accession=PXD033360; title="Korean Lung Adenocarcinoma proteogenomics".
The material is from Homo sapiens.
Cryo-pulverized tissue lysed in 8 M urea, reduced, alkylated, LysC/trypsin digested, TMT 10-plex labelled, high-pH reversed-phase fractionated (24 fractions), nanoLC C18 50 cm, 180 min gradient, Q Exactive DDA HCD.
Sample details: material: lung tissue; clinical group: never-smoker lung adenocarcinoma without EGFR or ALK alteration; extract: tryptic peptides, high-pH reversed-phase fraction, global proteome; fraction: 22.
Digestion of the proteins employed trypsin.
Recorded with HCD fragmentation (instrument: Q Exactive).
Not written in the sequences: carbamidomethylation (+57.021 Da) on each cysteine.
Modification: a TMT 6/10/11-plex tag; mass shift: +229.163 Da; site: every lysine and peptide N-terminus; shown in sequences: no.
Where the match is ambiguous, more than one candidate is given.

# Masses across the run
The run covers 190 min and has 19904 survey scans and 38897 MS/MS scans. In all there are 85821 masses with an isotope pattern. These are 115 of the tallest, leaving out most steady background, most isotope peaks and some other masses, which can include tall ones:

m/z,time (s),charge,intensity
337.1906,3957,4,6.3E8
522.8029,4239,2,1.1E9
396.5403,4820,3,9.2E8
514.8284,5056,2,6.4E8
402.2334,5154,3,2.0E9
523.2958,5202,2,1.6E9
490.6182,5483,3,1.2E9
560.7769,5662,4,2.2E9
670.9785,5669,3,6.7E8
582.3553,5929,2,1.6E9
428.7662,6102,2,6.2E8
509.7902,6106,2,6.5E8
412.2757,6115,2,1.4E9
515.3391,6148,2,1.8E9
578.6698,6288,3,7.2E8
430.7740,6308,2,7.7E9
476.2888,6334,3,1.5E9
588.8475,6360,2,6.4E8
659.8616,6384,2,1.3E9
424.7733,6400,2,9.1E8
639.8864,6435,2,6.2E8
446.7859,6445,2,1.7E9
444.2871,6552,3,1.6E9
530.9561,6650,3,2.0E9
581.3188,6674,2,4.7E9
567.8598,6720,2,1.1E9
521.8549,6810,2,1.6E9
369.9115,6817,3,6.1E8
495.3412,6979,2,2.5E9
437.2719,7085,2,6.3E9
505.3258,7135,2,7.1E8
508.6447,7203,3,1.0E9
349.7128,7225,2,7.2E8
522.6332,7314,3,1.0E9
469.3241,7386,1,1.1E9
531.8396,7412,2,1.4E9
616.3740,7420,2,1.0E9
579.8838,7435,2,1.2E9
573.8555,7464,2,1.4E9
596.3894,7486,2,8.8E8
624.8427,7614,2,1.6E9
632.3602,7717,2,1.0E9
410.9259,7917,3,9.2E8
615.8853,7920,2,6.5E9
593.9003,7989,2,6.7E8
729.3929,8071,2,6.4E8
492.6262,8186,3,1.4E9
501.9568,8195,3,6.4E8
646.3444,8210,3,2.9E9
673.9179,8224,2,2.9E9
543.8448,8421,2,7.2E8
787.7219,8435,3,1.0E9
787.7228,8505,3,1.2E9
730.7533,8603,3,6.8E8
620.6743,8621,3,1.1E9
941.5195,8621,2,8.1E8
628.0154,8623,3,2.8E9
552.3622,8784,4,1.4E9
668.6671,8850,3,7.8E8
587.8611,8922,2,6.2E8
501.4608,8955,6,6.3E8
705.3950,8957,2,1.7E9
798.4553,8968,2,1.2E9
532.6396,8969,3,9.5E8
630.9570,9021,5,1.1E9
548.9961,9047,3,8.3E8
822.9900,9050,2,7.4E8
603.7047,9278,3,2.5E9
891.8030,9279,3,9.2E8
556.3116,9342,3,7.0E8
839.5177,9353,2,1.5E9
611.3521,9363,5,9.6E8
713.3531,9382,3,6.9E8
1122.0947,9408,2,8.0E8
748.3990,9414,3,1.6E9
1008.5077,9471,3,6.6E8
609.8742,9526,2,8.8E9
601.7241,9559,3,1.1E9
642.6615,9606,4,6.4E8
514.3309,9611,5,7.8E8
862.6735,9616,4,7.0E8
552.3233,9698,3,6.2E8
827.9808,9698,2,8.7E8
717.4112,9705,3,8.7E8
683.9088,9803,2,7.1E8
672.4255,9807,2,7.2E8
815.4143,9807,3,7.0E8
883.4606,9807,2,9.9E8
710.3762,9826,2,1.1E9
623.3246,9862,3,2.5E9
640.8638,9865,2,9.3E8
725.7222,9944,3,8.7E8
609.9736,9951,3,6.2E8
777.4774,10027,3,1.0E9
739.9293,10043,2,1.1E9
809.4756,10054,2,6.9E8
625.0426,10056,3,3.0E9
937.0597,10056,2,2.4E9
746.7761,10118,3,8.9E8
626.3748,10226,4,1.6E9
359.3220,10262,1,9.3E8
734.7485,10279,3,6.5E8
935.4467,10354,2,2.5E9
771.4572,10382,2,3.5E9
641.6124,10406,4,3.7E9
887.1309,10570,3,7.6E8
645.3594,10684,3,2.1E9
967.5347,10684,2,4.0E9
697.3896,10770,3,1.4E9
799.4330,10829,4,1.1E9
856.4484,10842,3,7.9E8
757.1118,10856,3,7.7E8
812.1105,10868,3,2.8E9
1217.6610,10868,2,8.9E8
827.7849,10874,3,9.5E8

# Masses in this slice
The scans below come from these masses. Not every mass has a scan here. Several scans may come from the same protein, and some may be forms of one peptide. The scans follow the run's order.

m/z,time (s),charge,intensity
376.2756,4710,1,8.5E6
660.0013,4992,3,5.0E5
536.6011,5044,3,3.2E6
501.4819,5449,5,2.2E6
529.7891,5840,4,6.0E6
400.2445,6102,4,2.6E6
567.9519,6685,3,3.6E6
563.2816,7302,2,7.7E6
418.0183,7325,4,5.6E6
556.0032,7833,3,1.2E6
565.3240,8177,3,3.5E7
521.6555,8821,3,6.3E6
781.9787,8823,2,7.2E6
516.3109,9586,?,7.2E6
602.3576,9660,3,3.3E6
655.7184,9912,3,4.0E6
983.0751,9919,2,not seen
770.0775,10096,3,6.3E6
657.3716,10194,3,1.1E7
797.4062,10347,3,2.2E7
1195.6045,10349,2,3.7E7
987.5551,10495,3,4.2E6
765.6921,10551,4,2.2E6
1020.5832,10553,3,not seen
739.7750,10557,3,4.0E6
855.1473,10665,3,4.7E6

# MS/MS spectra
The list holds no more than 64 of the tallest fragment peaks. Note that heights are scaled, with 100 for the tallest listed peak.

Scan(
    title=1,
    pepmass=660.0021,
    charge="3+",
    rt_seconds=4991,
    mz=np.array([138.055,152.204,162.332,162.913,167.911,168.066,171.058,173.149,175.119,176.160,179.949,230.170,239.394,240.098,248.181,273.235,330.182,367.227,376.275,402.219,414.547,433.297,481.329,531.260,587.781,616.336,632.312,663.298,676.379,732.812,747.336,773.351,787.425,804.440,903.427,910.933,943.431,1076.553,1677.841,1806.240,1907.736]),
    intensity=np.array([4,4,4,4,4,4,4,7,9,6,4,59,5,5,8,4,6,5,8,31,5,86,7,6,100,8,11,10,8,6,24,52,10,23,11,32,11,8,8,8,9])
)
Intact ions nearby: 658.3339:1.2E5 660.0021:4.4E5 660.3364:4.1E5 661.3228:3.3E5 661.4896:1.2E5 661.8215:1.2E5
Matched peaks:
ion	m/z
y1 +K	376.275
y2 +G	433.297
y4 +QD	676.379
y5 +Q	804.440
y9++	616.336
b2 +GD	402.219
b3 +E	531.260
b4 +T	632.312
b5 +D	747.336
b6 +R	903.427
b9++ +GVD	587.781
b12++ +QQD	773.351
y4-NH3++	330.182
b7-NH3	943.431
whole tag	230.170
First choice: GDETDRGVDQQDGK
Certainty: 0.99

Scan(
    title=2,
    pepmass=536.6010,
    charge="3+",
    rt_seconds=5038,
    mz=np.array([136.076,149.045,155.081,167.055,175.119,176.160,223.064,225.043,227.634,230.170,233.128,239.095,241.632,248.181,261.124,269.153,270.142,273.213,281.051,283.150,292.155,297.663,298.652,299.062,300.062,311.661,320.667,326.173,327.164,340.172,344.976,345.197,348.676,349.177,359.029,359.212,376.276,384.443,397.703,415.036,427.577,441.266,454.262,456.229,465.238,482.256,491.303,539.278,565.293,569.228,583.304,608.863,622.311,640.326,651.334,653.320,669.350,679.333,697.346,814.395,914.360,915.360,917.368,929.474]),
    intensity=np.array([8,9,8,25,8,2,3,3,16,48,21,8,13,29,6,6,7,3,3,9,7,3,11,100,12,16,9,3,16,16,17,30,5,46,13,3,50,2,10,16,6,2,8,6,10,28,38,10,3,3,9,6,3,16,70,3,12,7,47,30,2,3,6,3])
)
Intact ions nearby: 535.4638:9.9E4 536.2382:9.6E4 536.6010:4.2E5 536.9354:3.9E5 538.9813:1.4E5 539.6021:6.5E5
Matched peaks:
ion	m/z
y1 +K	376.276
y2 +D	491.303
y3 +C	651.334
y3++	326.173
y4 +Y	814.395
y5++ +P	456.229
b1 +D	345.197
b2 +H	482.256
b2++	241.632
b3 +T	583.304
b3++	292.155
b4 +G	640.326
b4++	320.667
b5 +G	697.346
b5++	349.177
b6++ +P	397.703
b3-H2O	565.293
b3-H2O++	283.150
b4-H2O	622.311
b4-H2O++	311.661
b5-H2O	679.333
b5-H2O++	340.172
a2	454.262
a5	669.350
GP internal	155.081
PY-CO internal	233.128
PY internal	261.124
Y immonium	136.076
whole tag	230.170
First choice: DHTGGPYCDK
Certainty: 0.99

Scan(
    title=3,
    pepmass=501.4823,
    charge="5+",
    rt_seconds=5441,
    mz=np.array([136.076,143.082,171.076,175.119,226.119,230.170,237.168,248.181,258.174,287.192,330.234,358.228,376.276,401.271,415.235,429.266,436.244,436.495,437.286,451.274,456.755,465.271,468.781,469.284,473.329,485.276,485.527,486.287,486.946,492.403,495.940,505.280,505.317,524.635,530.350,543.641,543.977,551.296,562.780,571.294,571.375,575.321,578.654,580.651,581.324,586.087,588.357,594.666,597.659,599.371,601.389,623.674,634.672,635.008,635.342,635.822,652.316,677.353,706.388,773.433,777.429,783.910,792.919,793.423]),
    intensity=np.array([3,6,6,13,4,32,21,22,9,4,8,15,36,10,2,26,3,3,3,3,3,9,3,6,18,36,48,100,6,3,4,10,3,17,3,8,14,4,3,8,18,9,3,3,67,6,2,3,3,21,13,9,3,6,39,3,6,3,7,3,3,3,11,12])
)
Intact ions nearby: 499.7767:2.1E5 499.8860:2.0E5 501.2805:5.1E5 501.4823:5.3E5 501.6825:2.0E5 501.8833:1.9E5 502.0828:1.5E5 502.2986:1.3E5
Matched peaks: no assignments
First choice: unknown

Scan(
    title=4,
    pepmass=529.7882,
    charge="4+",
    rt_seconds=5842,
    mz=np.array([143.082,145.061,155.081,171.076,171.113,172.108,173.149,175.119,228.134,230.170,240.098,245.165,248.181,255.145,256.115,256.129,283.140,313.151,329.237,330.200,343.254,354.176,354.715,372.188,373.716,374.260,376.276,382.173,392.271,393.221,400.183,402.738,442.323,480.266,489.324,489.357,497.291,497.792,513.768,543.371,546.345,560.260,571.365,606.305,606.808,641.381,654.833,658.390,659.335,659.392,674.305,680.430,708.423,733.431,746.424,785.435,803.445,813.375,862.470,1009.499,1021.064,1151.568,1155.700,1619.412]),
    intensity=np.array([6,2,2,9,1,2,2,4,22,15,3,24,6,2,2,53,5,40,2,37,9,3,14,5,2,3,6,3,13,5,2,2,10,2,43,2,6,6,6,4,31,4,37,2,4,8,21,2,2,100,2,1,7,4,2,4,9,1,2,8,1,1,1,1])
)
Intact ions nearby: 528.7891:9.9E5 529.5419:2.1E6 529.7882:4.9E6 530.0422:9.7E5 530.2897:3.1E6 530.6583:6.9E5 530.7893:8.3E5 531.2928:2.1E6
Matched peaks:
ion	m/z
y1 +R	175.119
y4 +PQC	560.260
y5 +N	674.305
y8++ +PVR	513.768
y10++ +GQ	606.305
y11++ +P	654.833
b1 +L	343.254
b2 +V	442.323
b3 +E	571.365
b4 +H	708.423
b4++	354.715
y6-NH3	813.375
y8-NH3	1009.499
a3	543.371
a4	680.430
PGQ internal	283.140
whole tag	230.170
y10++ 13C	606.808
First choice: LVEHVPGQPVRNPQCR via the M+1 peak
Certainty: 0.90

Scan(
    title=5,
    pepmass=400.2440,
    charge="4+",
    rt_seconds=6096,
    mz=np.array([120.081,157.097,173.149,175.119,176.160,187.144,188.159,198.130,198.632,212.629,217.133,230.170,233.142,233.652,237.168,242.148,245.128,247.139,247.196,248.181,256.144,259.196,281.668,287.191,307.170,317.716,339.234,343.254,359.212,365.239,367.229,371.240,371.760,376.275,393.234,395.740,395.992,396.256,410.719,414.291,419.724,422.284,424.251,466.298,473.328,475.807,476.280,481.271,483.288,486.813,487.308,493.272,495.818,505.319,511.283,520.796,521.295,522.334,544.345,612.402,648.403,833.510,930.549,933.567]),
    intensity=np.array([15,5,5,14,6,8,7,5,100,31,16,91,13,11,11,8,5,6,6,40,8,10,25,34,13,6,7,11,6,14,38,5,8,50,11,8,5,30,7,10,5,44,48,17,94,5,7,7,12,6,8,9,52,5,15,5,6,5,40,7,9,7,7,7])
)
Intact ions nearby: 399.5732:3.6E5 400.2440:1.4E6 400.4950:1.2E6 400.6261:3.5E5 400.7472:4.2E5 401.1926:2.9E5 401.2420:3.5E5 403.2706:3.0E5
Matched peaks:
ion	m/z
y1 +K	376.275
y2 +P	473.328
y2++	237.168
y4++ +LR	371.760
y5++ +T	422.284
y6++ +F	495.818
y7++ +P	544.345
b1 +G	287.191
b2 +H	424.251
b2++	212.629
b3 +S	511.283
b3++	256.144
y3-NH3	612.402
y6-H2O++	486.813
y6-NH3++	487.308
b3-H2O	493.272
b3-H2O++	247.139
b6-H2O++	419.724
a1	259.196
a2	396.256
a3	483.288
precursor-H2O++++	395.740
precursor-NH3++++	395.992
PF-CO internal	217.133
PF internal	245.128
TLR internal	371.240
F immonium	120.081
whole tag	230.170
First choice: GHSPFTLRPK
Certainty: 0.99

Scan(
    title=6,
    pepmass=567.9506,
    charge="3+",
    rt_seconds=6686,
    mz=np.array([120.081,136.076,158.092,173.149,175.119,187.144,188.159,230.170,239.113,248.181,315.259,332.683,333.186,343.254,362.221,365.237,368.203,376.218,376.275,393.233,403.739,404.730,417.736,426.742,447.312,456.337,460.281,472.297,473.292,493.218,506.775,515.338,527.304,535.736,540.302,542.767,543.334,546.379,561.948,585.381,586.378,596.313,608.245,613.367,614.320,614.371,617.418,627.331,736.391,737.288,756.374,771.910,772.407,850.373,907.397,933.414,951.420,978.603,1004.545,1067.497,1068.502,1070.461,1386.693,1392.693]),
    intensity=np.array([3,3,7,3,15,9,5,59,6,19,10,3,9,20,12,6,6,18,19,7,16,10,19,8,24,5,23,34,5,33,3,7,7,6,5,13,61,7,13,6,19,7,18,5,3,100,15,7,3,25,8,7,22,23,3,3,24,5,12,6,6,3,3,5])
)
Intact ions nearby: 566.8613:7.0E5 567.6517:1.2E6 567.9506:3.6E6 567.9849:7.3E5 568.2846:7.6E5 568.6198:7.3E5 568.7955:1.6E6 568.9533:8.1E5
Matched peaks:
ion	m/z
y1 +R	175.119
y3 +AS	333.186
y4 +C	493.218
y5 +D	608.245
y6 +E	737.288
y7 +L	850.373
y8 +T	951.420
b1 +L	343.254
b2 +E	472.297
b3 +A	543.334
b4 +A	614.371
b5++ +H	376.218
b6++ +T	426.742
y1-NH3	158.092
y8-H2O	933.414
y9-H2O	1070.461
y9-H2O++	535.736
b6-H2O++	417.736
b9-H2O++	596.313
a1	315.259
a3	515.338
a4	586.378
precursor-H2O+++	561.948
HT internal	239.113
whole tag	230.170
First choice: LEAAHTLEDCASR
Certainty: 0.99

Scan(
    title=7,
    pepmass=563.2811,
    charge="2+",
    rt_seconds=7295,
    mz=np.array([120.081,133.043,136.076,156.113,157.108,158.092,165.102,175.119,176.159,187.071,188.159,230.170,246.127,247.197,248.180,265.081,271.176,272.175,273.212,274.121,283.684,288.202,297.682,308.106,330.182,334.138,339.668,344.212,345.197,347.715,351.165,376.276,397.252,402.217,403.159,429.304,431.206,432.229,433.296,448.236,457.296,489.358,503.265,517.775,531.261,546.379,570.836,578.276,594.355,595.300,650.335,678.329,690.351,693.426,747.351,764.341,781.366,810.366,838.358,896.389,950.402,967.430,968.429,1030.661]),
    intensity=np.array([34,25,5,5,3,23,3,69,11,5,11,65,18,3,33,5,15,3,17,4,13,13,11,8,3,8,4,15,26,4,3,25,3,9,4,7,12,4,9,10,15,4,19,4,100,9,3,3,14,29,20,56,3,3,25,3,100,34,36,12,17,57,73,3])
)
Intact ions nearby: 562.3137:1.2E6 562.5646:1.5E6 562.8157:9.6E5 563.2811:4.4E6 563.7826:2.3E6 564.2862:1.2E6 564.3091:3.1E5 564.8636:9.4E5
Matched peaks:
ion	m/z
y1 +R	175.119
y2 +L	288.202
y3 +C	448.236
y4 +F	595.300
y6 +GE	781.366
b1 +D	345.197
b2 +G	402.217
b3 +E	531.261
b4 +F	678.329
b5 +C	838.358
y1-H2O	157.108
y1-NH3	158.092
y2-NH3	271.176
y3-NH3	431.206
y4-NH3	578.276
y6-NH3	764.341
a3	503.265
a4	650.335
a5	810.366
GE internal	187.071
CL-CO internal	246.127
CL internal	274.121
FC internal	308.106
GEF internal	334.138
F immonium	120.081
C(cam) immonium	133.043
whole tag	230.170
First choice: DGEFCLR
Certainty: 0.99

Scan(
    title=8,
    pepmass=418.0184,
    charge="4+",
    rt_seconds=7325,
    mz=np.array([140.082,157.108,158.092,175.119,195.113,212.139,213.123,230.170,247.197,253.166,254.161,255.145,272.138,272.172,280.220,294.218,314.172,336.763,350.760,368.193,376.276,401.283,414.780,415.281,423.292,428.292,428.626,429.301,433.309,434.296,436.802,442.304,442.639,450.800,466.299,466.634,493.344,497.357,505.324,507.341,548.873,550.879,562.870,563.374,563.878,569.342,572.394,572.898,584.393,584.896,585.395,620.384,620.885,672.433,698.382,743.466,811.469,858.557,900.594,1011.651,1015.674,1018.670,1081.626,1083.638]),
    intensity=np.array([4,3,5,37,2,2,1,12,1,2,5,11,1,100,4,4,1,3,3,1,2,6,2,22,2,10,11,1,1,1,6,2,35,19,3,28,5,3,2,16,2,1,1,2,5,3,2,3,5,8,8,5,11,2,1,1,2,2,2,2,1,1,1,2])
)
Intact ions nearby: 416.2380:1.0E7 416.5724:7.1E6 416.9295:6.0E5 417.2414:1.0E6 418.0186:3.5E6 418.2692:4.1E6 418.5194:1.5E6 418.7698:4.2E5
Matched peaks:
ion	m/z
y1 +R	175.119
y2 +P	272.172
b1++ +K	294.218
b2++ +L	350.760
b3++ +E	415.281
b4 +A	900.594
b4++	450.800
b5++ +L	507.341
b6++ +I	563.878
b7+++ +R	428.292
b8+++ +D	466.634
y1-H2O	157.108
y1-NH3	158.092
y2-H2O	254.161
y2-NH3	255.145
LEA internal	314.172
whole tag	230.170
b7+++ 13C	428.626
First choice: KLEALIRDPR
Certainty: 0.99

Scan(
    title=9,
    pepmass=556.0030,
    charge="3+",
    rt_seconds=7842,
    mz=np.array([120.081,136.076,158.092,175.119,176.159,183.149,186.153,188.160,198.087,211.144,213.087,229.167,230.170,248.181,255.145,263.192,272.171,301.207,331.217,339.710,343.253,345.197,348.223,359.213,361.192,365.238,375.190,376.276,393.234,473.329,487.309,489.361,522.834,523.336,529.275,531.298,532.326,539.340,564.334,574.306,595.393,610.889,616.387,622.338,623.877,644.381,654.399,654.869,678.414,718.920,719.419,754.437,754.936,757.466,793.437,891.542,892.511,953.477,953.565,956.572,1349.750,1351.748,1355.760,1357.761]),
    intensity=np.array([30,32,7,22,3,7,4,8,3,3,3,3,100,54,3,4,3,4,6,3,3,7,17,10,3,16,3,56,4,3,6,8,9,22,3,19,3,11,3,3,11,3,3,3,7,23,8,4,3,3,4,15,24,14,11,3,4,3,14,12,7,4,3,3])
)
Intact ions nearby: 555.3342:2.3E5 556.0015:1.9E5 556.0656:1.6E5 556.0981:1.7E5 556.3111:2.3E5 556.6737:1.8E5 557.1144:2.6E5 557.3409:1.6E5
Matched peaks:
ion	m/z
y1 +K	376.276
y2 +Y	539.340
y3++ +R	348.223
y9++	654.399
b1 +E	359.213
b3 +TA	531.298
b4 +L	644.381
b5 +L	757.466
b8++ +VDR	564.334
y3-NH3	678.414
y3-NH3++	339.710
y4-NH3	793.437
y5-NH3	892.511
a1	331.217
a4	616.387
Y immonium	136.076
whole tag	230.170
First choice: ETALLVDRYK
Certainty: 0.99

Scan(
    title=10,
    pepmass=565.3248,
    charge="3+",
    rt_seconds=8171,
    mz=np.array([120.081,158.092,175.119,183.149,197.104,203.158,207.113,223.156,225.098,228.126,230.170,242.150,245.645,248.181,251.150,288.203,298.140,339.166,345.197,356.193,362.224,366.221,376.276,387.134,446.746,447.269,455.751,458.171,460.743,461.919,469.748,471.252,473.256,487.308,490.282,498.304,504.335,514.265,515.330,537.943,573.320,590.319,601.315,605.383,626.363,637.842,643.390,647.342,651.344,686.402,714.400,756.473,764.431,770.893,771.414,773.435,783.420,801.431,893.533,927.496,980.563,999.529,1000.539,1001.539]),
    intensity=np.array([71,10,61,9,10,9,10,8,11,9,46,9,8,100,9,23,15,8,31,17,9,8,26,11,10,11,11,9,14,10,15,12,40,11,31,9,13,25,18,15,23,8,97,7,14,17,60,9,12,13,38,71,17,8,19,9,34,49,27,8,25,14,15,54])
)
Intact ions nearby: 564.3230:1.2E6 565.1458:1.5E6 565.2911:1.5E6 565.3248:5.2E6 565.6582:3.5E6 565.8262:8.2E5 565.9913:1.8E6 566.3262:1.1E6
Matched peaks:
ion	m/z
y1 +R	175.119
y2 +I	288.203
y4 +NL	515.330
y5 +Q	643.390
y6 +L	756.473
y7 +H	893.533
y7++	447.269
y8 +S	980.563
b1 +D	345.197
b2 +Q	473.256
b3 +Q	601.315
b4 +L	714.400
b5 +S	801.431
b6++ +H	469.748
b8++ +LQ	590.319
b9++ +N	647.342
y1-NH3	158.092
y4-NH3	498.304
y5-NH3	626.363
b5-H2O	783.420
b6-H2O++	460.743
a3	573.320
a4	686.402
a5	773.435
SH-CO internal	197.104
HL-CO internal	223.156
SH internal	225.098
QL internal	242.150
HL internal	251.150
LQN internal	356.193
whole tag	230.170
First choice: DQQLSHLQNLIR
Certainty: 0.99

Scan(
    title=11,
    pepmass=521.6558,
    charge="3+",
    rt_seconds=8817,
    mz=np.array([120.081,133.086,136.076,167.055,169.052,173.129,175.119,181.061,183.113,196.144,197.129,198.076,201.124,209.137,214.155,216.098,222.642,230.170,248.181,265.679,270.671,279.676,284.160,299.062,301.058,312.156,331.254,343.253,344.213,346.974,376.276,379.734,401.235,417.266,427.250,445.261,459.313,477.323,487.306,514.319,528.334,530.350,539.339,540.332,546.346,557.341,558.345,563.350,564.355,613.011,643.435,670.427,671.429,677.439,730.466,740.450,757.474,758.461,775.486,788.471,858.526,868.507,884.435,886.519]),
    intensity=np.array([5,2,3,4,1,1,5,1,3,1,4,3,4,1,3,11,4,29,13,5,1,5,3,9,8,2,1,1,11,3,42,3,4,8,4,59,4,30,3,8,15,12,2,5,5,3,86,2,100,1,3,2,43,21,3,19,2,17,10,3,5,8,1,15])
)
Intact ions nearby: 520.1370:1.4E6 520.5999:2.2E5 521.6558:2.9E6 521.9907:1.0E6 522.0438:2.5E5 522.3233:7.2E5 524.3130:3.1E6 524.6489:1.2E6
Matched peaks:
ion	m/z
y1 +K	376.276
y2 +T	477.323
y3 +S	564.355
y4 +I	677.439
b1 +N	344.213
b2 +T	445.261
b3 +L	558.345
b4 +L	671.429
b5 +S	758.461
b6 +Q	886.519
y2-H2O	459.313
y3-H2O	546.346
y5-NH3	788.471
b2-H2O	427.250
b3-H2O	540.332
b5-H2O	740.450
b6-H2O	868.507
a2	417.266
a3	530.350
a4	643.435
a5	730.466
a6	858.526
LS-CO internal	173.129
LS-H2O internal	183.113
LS internal	201.124
SQ internal	216.098
whole tag	230.170
First choice: NTLLSQISTK
Certainty: 0.99

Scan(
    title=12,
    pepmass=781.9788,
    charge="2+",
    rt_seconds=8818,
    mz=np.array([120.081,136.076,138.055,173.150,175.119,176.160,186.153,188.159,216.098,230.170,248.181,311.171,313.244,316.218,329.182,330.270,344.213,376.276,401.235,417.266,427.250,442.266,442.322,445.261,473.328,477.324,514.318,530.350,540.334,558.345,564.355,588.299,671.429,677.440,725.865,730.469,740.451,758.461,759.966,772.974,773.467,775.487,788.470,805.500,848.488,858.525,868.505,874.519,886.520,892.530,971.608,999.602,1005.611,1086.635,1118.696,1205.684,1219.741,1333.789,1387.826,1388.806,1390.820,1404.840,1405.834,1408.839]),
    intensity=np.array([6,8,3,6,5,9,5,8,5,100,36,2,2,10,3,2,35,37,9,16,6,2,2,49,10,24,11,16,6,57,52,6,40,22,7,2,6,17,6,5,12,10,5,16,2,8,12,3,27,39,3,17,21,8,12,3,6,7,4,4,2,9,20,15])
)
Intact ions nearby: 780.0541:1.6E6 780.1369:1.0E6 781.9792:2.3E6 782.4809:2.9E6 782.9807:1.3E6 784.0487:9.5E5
Same neutral mass as scan 11, at another charge and at about the same time. Shared peaks include scan 11's b3, b4, b5, b6, y1, y2, y3 and y4.
Matched peaks:
ion	m/z
y1 +K	376.276
y2 +T	477.324
y3 +S	564.355
y4 +I	677.440
y5 +Q	805.500
y6 +S	892.530
y7 +L	1005.611
y8 +L	1118.696
y9 +T	1219.741
b1 +N	344.213
b2 +T	445.261
b3 +L	558.345
b4 +L	671.429
b5 +S	758.461
b6 +Q	886.520
b7 +I	999.602
b8 +S	1086.635
y5-NH3	788.470
y6-H2O	874.519
b2-H2O	427.250
b3-H2O	540.334
b5-H2O	740.451
b6-H2O	868.505
a1	316.218
a2	417.266
a3	530.350
a5	730.469
a6	858.525
a7	971.608
precursor-H2O++	772.974
precursor-NH3++	773.467
SQ internal	216.098
LSQ-H2O internal	311.171
LSQ internal	329.182
LLSQ internal	442.266
whole tag	230.170
First choice: NTLLSQISTK
Certainty: 0.99

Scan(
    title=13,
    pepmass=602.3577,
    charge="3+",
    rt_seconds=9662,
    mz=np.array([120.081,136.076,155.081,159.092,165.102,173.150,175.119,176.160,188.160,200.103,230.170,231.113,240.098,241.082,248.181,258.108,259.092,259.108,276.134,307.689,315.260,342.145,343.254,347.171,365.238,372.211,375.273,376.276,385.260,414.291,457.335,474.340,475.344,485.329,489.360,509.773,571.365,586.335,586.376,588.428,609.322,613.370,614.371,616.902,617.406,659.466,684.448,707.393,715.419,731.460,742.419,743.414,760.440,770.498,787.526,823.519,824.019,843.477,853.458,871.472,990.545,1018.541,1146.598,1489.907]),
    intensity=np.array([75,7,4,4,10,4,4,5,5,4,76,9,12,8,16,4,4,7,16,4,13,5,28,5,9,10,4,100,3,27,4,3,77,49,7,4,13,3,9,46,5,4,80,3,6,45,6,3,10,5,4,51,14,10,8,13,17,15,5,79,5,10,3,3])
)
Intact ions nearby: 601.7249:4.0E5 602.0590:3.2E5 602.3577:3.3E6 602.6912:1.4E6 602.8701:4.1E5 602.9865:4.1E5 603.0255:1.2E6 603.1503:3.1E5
Matched peaks:
ion	m/z
y1 +K	376.276
y2 +V	475.344
y3 +L	588.428
y4 +A	659.466
y5 +Q	787.526
b1 +L	343.254
b2 +A	414.291
b3 +A	485.329
b4 +E	614.371
b5 +E	743.414
b6 +Q	871.472
b7 +F	1018.541
b8 +Q	1146.598
y5-NH3	770.498
b6-H2O	853.458
a1	315.260
a3	457.335
a4	586.376
a5	715.419
a6	843.477
a7	990.545
QA internal	200.103
EQ-H2O internal	240.098
EE-H2O internal	241.082
EQ internal	258.108
EE internal	259.092
QF internal	276.134
FQA internal	347.171
F immonium	120.081
whole tag	230.170
First choice: LAAEEQFQALVK
Certainty: 0.99

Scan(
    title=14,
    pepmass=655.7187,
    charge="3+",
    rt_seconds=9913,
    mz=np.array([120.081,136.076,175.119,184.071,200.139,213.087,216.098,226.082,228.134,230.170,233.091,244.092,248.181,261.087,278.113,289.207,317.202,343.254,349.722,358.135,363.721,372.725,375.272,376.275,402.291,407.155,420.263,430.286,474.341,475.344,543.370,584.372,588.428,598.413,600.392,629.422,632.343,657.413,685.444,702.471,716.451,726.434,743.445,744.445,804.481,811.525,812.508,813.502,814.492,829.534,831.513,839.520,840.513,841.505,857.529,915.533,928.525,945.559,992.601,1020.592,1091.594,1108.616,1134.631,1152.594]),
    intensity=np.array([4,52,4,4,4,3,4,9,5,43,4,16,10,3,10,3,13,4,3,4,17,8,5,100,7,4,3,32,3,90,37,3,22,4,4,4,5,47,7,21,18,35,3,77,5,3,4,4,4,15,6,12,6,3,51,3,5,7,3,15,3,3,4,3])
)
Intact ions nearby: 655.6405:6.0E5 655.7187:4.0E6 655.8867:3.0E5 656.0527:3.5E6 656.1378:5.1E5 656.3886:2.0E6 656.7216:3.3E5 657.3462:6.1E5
Matched peaks:
ion	m/z
y1 +K	376.275
y2 +V	475.344
y3 +L	588.428
y4 +N	702.471
y5 +E	831.513
y6 +N	945.559
y7 +Y	1108.616
b1 +S	317.202
b2 +I	430.286
b3 +L	543.370
b4 +N	657.413
b5 +S	744.445
b6 +L	857.529
b7 +Y	1020.592
b8 +N	1134.631
y4-NH3	685.444
y5-H2O	813.502
y5-NH3	814.492
y6-NH3	928.525
y7-NH3	1091.594
b5-H2O	726.434
b6-H2O	839.520
a1	289.207
a2	402.291
a4	629.422
a5	716.451
a6	829.534
a7	992.601
LN-CO internal	200.139
NE-CO internal	216.098
NE-H2O internal	226.082
LN internal	228.134
NE internal	244.092
YN internal	278.113
NEN internal	358.135
YNE internal	407.155
Y immonium	136.076
whole tag	230.170
First choice: SILNSLYNENLVK
Certainty: 0.99

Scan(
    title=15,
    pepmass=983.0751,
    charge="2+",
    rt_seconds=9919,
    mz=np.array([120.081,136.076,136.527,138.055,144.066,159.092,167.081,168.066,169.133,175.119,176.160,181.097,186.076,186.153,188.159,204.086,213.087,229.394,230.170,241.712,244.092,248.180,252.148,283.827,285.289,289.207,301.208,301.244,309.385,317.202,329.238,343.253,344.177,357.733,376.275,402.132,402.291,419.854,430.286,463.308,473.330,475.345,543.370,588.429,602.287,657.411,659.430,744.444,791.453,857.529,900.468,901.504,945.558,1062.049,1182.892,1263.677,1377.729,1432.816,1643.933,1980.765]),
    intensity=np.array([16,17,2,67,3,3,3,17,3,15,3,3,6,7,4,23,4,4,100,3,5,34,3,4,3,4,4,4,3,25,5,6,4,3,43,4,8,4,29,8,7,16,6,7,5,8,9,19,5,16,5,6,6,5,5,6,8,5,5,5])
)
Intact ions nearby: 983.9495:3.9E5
Same neutral mass as scan 14, at another charge and at about the same time. Shared peaks include that scan's b3, b4, b5, b6, y1, y2, y3 and y6.
Matched peaks:
ion	m/z
y1 +K	376.275
y2 +V	475.345
y3 +L	588.429
y6 +NEN	945.558
b1 +S	317.202
b2 +I	430.286
b3 +L	543.370
b4 +N	657.411
b5 +S	744.444
b6 +L	857.529
b9 +YNE	1263.677
b10 +N	1377.729
a1	289.207
a2	402.291
Y immonium	136.076
whole tag	230.170
First choice: SILNSLYNENLVK
Certainty: 0.99

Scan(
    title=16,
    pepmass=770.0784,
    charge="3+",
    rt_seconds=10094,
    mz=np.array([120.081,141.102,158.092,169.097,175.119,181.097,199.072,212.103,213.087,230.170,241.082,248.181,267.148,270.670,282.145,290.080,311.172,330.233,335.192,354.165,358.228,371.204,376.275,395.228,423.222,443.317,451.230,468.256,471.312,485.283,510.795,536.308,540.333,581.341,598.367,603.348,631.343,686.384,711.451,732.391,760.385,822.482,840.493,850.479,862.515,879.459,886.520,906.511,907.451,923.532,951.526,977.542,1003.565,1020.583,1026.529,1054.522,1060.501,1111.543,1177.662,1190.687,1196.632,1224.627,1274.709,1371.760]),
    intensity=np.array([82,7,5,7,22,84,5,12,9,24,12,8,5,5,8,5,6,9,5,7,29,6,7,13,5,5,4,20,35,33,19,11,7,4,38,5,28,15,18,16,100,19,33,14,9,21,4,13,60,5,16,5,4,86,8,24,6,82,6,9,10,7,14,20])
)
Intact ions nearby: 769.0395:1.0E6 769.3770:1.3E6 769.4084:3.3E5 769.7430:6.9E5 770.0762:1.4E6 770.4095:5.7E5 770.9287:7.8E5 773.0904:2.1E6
Matched peaks:
ion	m/z
y1 +R	175.119
y4 +PNV	485.283
y5 +L	598.367
y6 +I	711.451
y7 +E	840.493
b1 +Q	358.228
b2 +L	471.312
b3 +C	631.343
b4 +E	760.385
b5 +F	907.451
b6 +F	1054.522
b7 +G	1111.543
b8 +I	1224.627
y1-NH3	158.092
y3-NH3	371.204
y4-NH3	468.256
y5-NH3	581.341
y7-H2O	822.482
y8-CH4SO	923.532
y9-CH4SO	1020.583
y11-CH4SO	1190.687
a1	330.233
a2	443.317
a3	603.348
a4	732.391
a5	879.459
a6	1026.529
a8	1196.632
PN internal	212.103
CE internal	290.080
PNV internal	311.172
F immonium	120.081
whole tag	230.170
First choice: QLCEFFGIPM(ox)EILPNVR
Certainty: 0.90

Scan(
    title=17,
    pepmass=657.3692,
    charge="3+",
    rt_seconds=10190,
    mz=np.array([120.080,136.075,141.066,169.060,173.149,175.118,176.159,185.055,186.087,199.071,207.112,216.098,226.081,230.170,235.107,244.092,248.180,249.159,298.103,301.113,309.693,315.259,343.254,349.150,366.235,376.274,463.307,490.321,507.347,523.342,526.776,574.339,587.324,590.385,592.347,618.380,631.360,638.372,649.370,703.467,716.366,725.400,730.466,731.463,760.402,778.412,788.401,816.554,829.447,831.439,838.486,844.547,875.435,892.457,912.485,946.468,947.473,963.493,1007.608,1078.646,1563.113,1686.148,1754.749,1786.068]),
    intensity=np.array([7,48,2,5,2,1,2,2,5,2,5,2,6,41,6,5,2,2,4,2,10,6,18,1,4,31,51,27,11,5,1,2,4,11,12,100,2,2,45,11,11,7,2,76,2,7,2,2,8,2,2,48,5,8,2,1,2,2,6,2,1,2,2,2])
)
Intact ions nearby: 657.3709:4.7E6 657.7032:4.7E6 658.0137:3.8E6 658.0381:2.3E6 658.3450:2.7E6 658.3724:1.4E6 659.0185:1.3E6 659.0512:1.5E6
Matched peaks:
ion	m/z
y1 +K	376.274
y2 +S	463.307
y3 +E	592.347
y4 +G	649.370
y5 +E	778.412
y6 +N	892.457
y7 +A	963.493
b1 +I	343.254
b2 +F	490.321
b3 +Q	618.380
b4 +I	731.463
b5 +L	844.547
b6 +Y	1007.608
b7 +A	1078.646
y3-H2O	574.339
y4-H2O	631.360
y5-H2O	760.402
y6-NH3	875.435
y7-NH3	946.468
a1	315.259
a3	590.385
a4	703.467
a5	816.554
AN internal	186.087
YA-CO internal	207.112
NE-CO internal	216.098
NE-H2O internal	226.081
YA internal	235.107
NE internal	244.092
NEG internal	301.113
YAN internal	349.150
F immonium	120.080
Y immonium	136.075
whole tag	230.170
y7-NH3 13C	947.473
First choice: IFQILYANEGESK
Certainty: 0.99

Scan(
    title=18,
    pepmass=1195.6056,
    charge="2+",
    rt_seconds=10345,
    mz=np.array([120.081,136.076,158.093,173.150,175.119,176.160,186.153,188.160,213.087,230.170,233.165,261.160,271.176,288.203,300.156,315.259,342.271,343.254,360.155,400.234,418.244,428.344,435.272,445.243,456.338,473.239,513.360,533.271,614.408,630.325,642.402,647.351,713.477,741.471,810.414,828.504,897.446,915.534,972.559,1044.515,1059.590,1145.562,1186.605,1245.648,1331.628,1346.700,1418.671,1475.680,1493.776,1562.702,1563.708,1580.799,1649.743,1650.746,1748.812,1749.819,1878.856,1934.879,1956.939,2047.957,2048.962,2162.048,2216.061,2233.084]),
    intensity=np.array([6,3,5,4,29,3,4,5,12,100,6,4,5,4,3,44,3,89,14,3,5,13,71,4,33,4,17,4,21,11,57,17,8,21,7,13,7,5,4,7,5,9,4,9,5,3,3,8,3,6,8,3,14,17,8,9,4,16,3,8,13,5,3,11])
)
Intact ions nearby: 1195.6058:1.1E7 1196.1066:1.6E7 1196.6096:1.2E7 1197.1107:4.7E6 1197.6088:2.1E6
Matched peaks:
ion	m/z
y1 +R	175.119
y2 +L	288.203
y3 +F	435.272
y5 +PD	647.351
y6 +Y	810.414
y7 +S	897.446
y8 +F	1044.515
y9 +T	1145.562
y11 +GE	1331.628
y12 +S	1418.671
y13 +G	1475.680
y14 +S	1562.702
y15 +S	1649.743
y16 +V	1748.812
y18 +GE	1934.879
y19 +I	2047.957
b1 +L	343.254
b2 +I	456.338
b3 +G	513.360
b4 +E	642.402
b5 +V	741.471
b6 +S	828.504
b7 +S	915.534
b8 +G	972.559
b9 +S	1059.590
b11 +GE	1245.648
b12 +T	1346.700
b13 +F	1493.776
b14 +S	1580.799
y1-NH3	158.093
y2-NH3	271.176
y3-NH3	418.244
y4-NH3	533.271
y5-NH3	630.325
a1	315.259
a2	428.344
a4	614.408
a5	713.477
precursor-H2O++	1186.605
PD internal	213.087
FL-CO internal	233.165
FL internal	261.160
IGE internal	300.156
PDF internal	360.155
PDFL internal	473.239
F immonium	120.081
Y immonium	136.076
whole tag	230.170
y14 13C	1563.708
y15 13C	1650.746
y16 13C	1749.819
y19 13C	2048.962
First choice: LIGEVSSGSGETFSYPDFLR
Certainty: 0.99

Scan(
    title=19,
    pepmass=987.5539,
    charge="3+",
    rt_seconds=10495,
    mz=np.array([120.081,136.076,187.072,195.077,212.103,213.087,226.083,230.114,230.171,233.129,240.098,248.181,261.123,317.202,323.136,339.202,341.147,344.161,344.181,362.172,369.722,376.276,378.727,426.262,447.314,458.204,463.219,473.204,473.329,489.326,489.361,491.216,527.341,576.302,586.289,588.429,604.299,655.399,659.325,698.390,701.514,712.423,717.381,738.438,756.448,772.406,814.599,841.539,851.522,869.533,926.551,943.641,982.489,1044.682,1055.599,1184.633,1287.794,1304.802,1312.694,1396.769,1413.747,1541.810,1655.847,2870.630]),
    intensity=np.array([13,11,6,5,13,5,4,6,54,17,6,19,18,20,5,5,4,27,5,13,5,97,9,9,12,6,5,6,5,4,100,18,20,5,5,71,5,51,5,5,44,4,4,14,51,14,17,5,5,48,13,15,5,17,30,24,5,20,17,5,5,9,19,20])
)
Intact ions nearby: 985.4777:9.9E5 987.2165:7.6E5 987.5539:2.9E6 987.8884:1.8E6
Matched peaks:
ion	m/z
y1 +K	376.276
y2 +L	489.361
y3 +V	588.429
y4 +L	701.514
y5 +L	814.599
y6 +E	943.641
y7 +T	1044.682
y9 +PY	1304.802
b1 +S	317.202
b3 +PL	527.341
b4 +Q	655.399
b5 +T	756.448
b6 +I	869.533
b7 +G	926.551
b8 +E	1055.599
b9 +E	1184.633
b10 +Q	1312.694
b11 +T	1413.747
b12 +Q	1541.810
b13 +N	1655.847
b5-H2O	738.438
b6-H2O	851.522
a6	841.539
GE internal	187.072
NP internal	212.103
QT internal	230.114
PY-CO internal	233.129
PY internal	261.123
PLQ internal	339.202
PYT-H2O internal	344.161
TEL internal	344.181
PYT internal	362.172
PYTE internal	491.216
PYTEL internal	604.299
PYTELL internal	717.381
Y immonium	136.076
whole tag	230.171
First choice: SPLQTIGEEQTQNPYTELLVLK via the M+1 peak
Certainty: 0.99

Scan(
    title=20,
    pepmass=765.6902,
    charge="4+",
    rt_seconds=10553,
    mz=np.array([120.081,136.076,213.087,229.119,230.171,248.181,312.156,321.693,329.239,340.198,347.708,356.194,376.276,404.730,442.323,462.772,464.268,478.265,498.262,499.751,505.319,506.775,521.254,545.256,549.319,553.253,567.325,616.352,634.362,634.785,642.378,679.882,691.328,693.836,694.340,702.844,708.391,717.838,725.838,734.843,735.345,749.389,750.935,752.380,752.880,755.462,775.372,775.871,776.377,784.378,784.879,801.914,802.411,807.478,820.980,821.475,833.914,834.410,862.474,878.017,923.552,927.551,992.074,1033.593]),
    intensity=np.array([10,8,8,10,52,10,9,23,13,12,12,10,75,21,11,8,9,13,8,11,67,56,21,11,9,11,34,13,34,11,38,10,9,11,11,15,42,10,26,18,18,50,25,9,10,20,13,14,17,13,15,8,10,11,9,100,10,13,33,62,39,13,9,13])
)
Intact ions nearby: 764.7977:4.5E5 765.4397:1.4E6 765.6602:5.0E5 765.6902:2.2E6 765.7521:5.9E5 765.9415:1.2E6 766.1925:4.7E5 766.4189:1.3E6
Matched peaks:
ion	m/z
y1 +K	376.276
y2 +E	505.319
y3 +E	634.362
y4 +D	749.389
y5 +L	862.474
b1 +V	329.239
b4 +AES	616.352
b5 +C	776.377
b6++ +K	567.325
b9++ +PGA	679.882
b10++ +G	708.391
b12++ +LL	821.475
b13++ +L	878.017
b14++ +V	927.551
b15++ +E	992.074
b16-H2O++	1033.593
VE internal	229.119
whole tag	230.171
First choice: VAESCKPGAGLLLVETLLDEEK via the M+1 peak
Certainty: 0.99

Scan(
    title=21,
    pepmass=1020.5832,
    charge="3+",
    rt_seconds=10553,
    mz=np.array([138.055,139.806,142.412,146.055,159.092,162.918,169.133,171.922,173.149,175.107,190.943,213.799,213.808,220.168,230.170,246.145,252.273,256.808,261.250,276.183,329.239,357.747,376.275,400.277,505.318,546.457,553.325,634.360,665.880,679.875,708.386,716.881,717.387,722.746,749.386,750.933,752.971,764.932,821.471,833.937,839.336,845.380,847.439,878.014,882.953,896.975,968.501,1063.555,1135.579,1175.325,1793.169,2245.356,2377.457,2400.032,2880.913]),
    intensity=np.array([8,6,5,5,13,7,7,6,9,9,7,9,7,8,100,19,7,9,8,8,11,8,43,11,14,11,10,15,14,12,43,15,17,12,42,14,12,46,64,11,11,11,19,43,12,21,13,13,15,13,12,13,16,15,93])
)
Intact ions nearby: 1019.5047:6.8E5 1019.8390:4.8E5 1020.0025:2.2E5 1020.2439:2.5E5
Matched peaks:
ion	m/z
y1 +K	376.275
y2 +E	505.318
y3 +E	634.360
y4 +D	749.386
b1 +V	329.239
b2 +A	400.277
b9++	679.875
b10++ +G	708.386
b11++ +L	764.932
b12++ +L	821.471
b13++ +L	878.014
whole tag	230.170
First choice: VAESCKPGAGLLLVETLLDEEK via the M+1 peak
Certainty: 0.99

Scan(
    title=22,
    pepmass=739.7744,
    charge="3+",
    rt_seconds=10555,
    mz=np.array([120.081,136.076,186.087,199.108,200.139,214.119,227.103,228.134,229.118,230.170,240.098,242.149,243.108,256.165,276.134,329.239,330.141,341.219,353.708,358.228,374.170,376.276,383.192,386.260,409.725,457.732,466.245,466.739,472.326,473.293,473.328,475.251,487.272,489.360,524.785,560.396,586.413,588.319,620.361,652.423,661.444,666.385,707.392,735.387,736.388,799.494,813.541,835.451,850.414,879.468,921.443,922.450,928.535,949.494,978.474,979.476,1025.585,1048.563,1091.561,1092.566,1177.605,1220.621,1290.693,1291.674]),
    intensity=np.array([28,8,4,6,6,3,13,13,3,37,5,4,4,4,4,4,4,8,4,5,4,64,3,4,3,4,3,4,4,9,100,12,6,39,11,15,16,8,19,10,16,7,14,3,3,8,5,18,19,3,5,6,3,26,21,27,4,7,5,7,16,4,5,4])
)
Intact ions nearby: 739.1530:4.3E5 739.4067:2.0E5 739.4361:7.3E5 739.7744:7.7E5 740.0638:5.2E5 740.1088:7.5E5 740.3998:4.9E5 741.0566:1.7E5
Matched peaks:
ion	m/z
y1 +K	376.276
y2 +P	473.328
y3 +L	586.413
y5 +NL	813.541
b1 +V	329.239
b2 +G	386.260
b3 +S	473.293
b4 +F	620.361
b5 +S	707.392
b6 +Q	835.451
b7 +N	949.494
b8 +V	1048.563
b9 +E	1177.605
b10 +L	1290.693
LN-CO internal	200.139
NV internal	214.119
LN internal	228.134
VE internal	229.118
QN internal	243.108
SQN internal	330.141
LLN internal	341.219
F immonium	120.081
whole tag	230.170
First choice: VGSFSQNVELLNLLPK via the M+1 peak
Certainty: 0.99

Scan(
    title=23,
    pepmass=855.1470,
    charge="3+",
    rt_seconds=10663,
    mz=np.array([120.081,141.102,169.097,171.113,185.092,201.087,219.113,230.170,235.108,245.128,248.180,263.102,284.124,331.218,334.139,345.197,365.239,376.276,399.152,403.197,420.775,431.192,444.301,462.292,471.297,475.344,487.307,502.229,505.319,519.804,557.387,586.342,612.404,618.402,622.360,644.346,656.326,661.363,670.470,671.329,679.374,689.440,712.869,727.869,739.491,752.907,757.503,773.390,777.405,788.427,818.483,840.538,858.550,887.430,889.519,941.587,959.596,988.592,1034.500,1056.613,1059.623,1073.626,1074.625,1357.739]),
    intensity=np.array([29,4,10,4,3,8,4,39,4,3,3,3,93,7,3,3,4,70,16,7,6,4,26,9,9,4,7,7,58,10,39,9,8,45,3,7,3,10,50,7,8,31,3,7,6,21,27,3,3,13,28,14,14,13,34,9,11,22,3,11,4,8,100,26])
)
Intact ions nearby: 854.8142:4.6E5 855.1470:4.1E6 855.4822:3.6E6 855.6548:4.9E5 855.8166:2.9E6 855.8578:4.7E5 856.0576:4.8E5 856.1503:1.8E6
Matched peaks:
ion	m/z
y1 +K	376.276
y2 +E	505.319
y3 +L	618.402
y4 +A	689.440
y5 +E	818.483
y6 +A	889.519
y7 +V	988.592
y8 +A	1059.623
y10++ +DF	661.363
b1 +T	331.218
b2 +I	444.301
b3 +L	557.387
b4 +L	670.470
b5 +S	757.503
b6 +T	858.550
b7 +T	959.596
b8 +D	1074.625
b11 +PAD	1357.739
y2-H2O	487.307
b5-H2O	739.491
b6-H2O	840.538
b7-H2O	941.587
b8-H2O	1056.613
PA-CO internal	141.102
PA internal	169.097
AV internal	171.113
AE internal	201.087
FA internal	219.113
DF-CO internal	235.108
DF internal	263.102
DPA internal	284.124
ADF internal	334.139
DPAD internal	399.152
PADF internal	431.192
PADFA internal	502.229
F immonium	120.081
whole tag	230.170
First choice: TILLSTTDPADFAVAEALEK
Certainty: 0.99

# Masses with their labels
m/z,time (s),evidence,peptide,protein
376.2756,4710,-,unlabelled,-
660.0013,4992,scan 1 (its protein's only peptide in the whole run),GDETDRGVDQQDGK,CASP2 (rests on one peptide)
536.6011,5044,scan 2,DHTGGPYCDK,LAMA2
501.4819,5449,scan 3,unlabelled,-
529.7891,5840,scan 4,LVEHVPGQPVRNPQCR via the M+1 peak,LAMA2
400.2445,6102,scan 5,GHSPFTLRPK,SOWAHC
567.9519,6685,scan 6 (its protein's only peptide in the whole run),LEAAHTLEDCASR,KLC2 (rests on one peptide)
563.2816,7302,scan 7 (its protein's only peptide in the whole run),DGEFCLR,CAPN8 (rests on one peptide)
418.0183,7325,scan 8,KLEALIRDPR,ROCK2
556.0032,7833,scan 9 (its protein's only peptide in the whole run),ETALLVDRYK,CSTF3 (rests on one peptide)
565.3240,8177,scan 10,DQQLSHLQNLIR,GOLGB1
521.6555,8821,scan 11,NTLLSQISTK,GOLGB1
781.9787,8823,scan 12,NTLLSQISTK,GOLGB1
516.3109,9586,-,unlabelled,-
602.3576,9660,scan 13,LAAEEQFQALVK,GOLGB1
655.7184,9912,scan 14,SILNSLYNENLVK,BZW1
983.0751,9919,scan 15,SILNSLYNENLVK,BZW1
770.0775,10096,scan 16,QLCEFFGIPM(ox)EILPNVR,GK
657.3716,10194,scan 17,IFQILYANEGESK,ROCK2
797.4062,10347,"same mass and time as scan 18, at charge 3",LIGEVSSGSGETFSYPDFLR,AIF1
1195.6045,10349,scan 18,LIGEVSSGSGETFSYPDFLR,AIF1
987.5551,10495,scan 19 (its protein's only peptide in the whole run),SPLQTIGEEQTQNPYTELLVLK via the M+1 peak,WDR41 (rests on one peptide)
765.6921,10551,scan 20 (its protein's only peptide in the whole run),VAESCKPGAGLLLVETLLDEEK via the M+1 peak,ASMTL (rests on one peptide)
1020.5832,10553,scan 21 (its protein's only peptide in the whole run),VAESCKPGAGLLLVETLLDEEK via the M+1 peak,ASMTL (rests on one peptide)
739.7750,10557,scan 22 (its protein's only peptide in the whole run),VGSFSQNVELLNLLPK via the M+1 peak,CASP2 (rests on one peptide)
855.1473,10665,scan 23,TILLSTTDPADFAVAEALEK,AFDN

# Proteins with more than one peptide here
- Scans 1 and 22: 2 peptides of Caspase-2 (CASP2, P42575). These scans cover residues 78-93 and 322-335 of its 452 residues.
- Scans 2 and 4: 2 peptides of Laminin subunit alpha-2 (LAMA2, P24043). These scans cover residues 69-84 and 778-787 of its 3122 residues.
- Scans 8 and 17: 2 peptides of Rho-associated protein kinase 2 (ROCK2, O75116). These scans cover residues 29-38 and 1227-1239 of its 1388 residues.
- Scans 10, 11, 12 and 13: 3 peptides of Golgin subfamily B member 1 (GOLGB1, Q14789). These scans cover residues 1084-1095, 1871-1880 and 2978-2989 of its 3259 residues.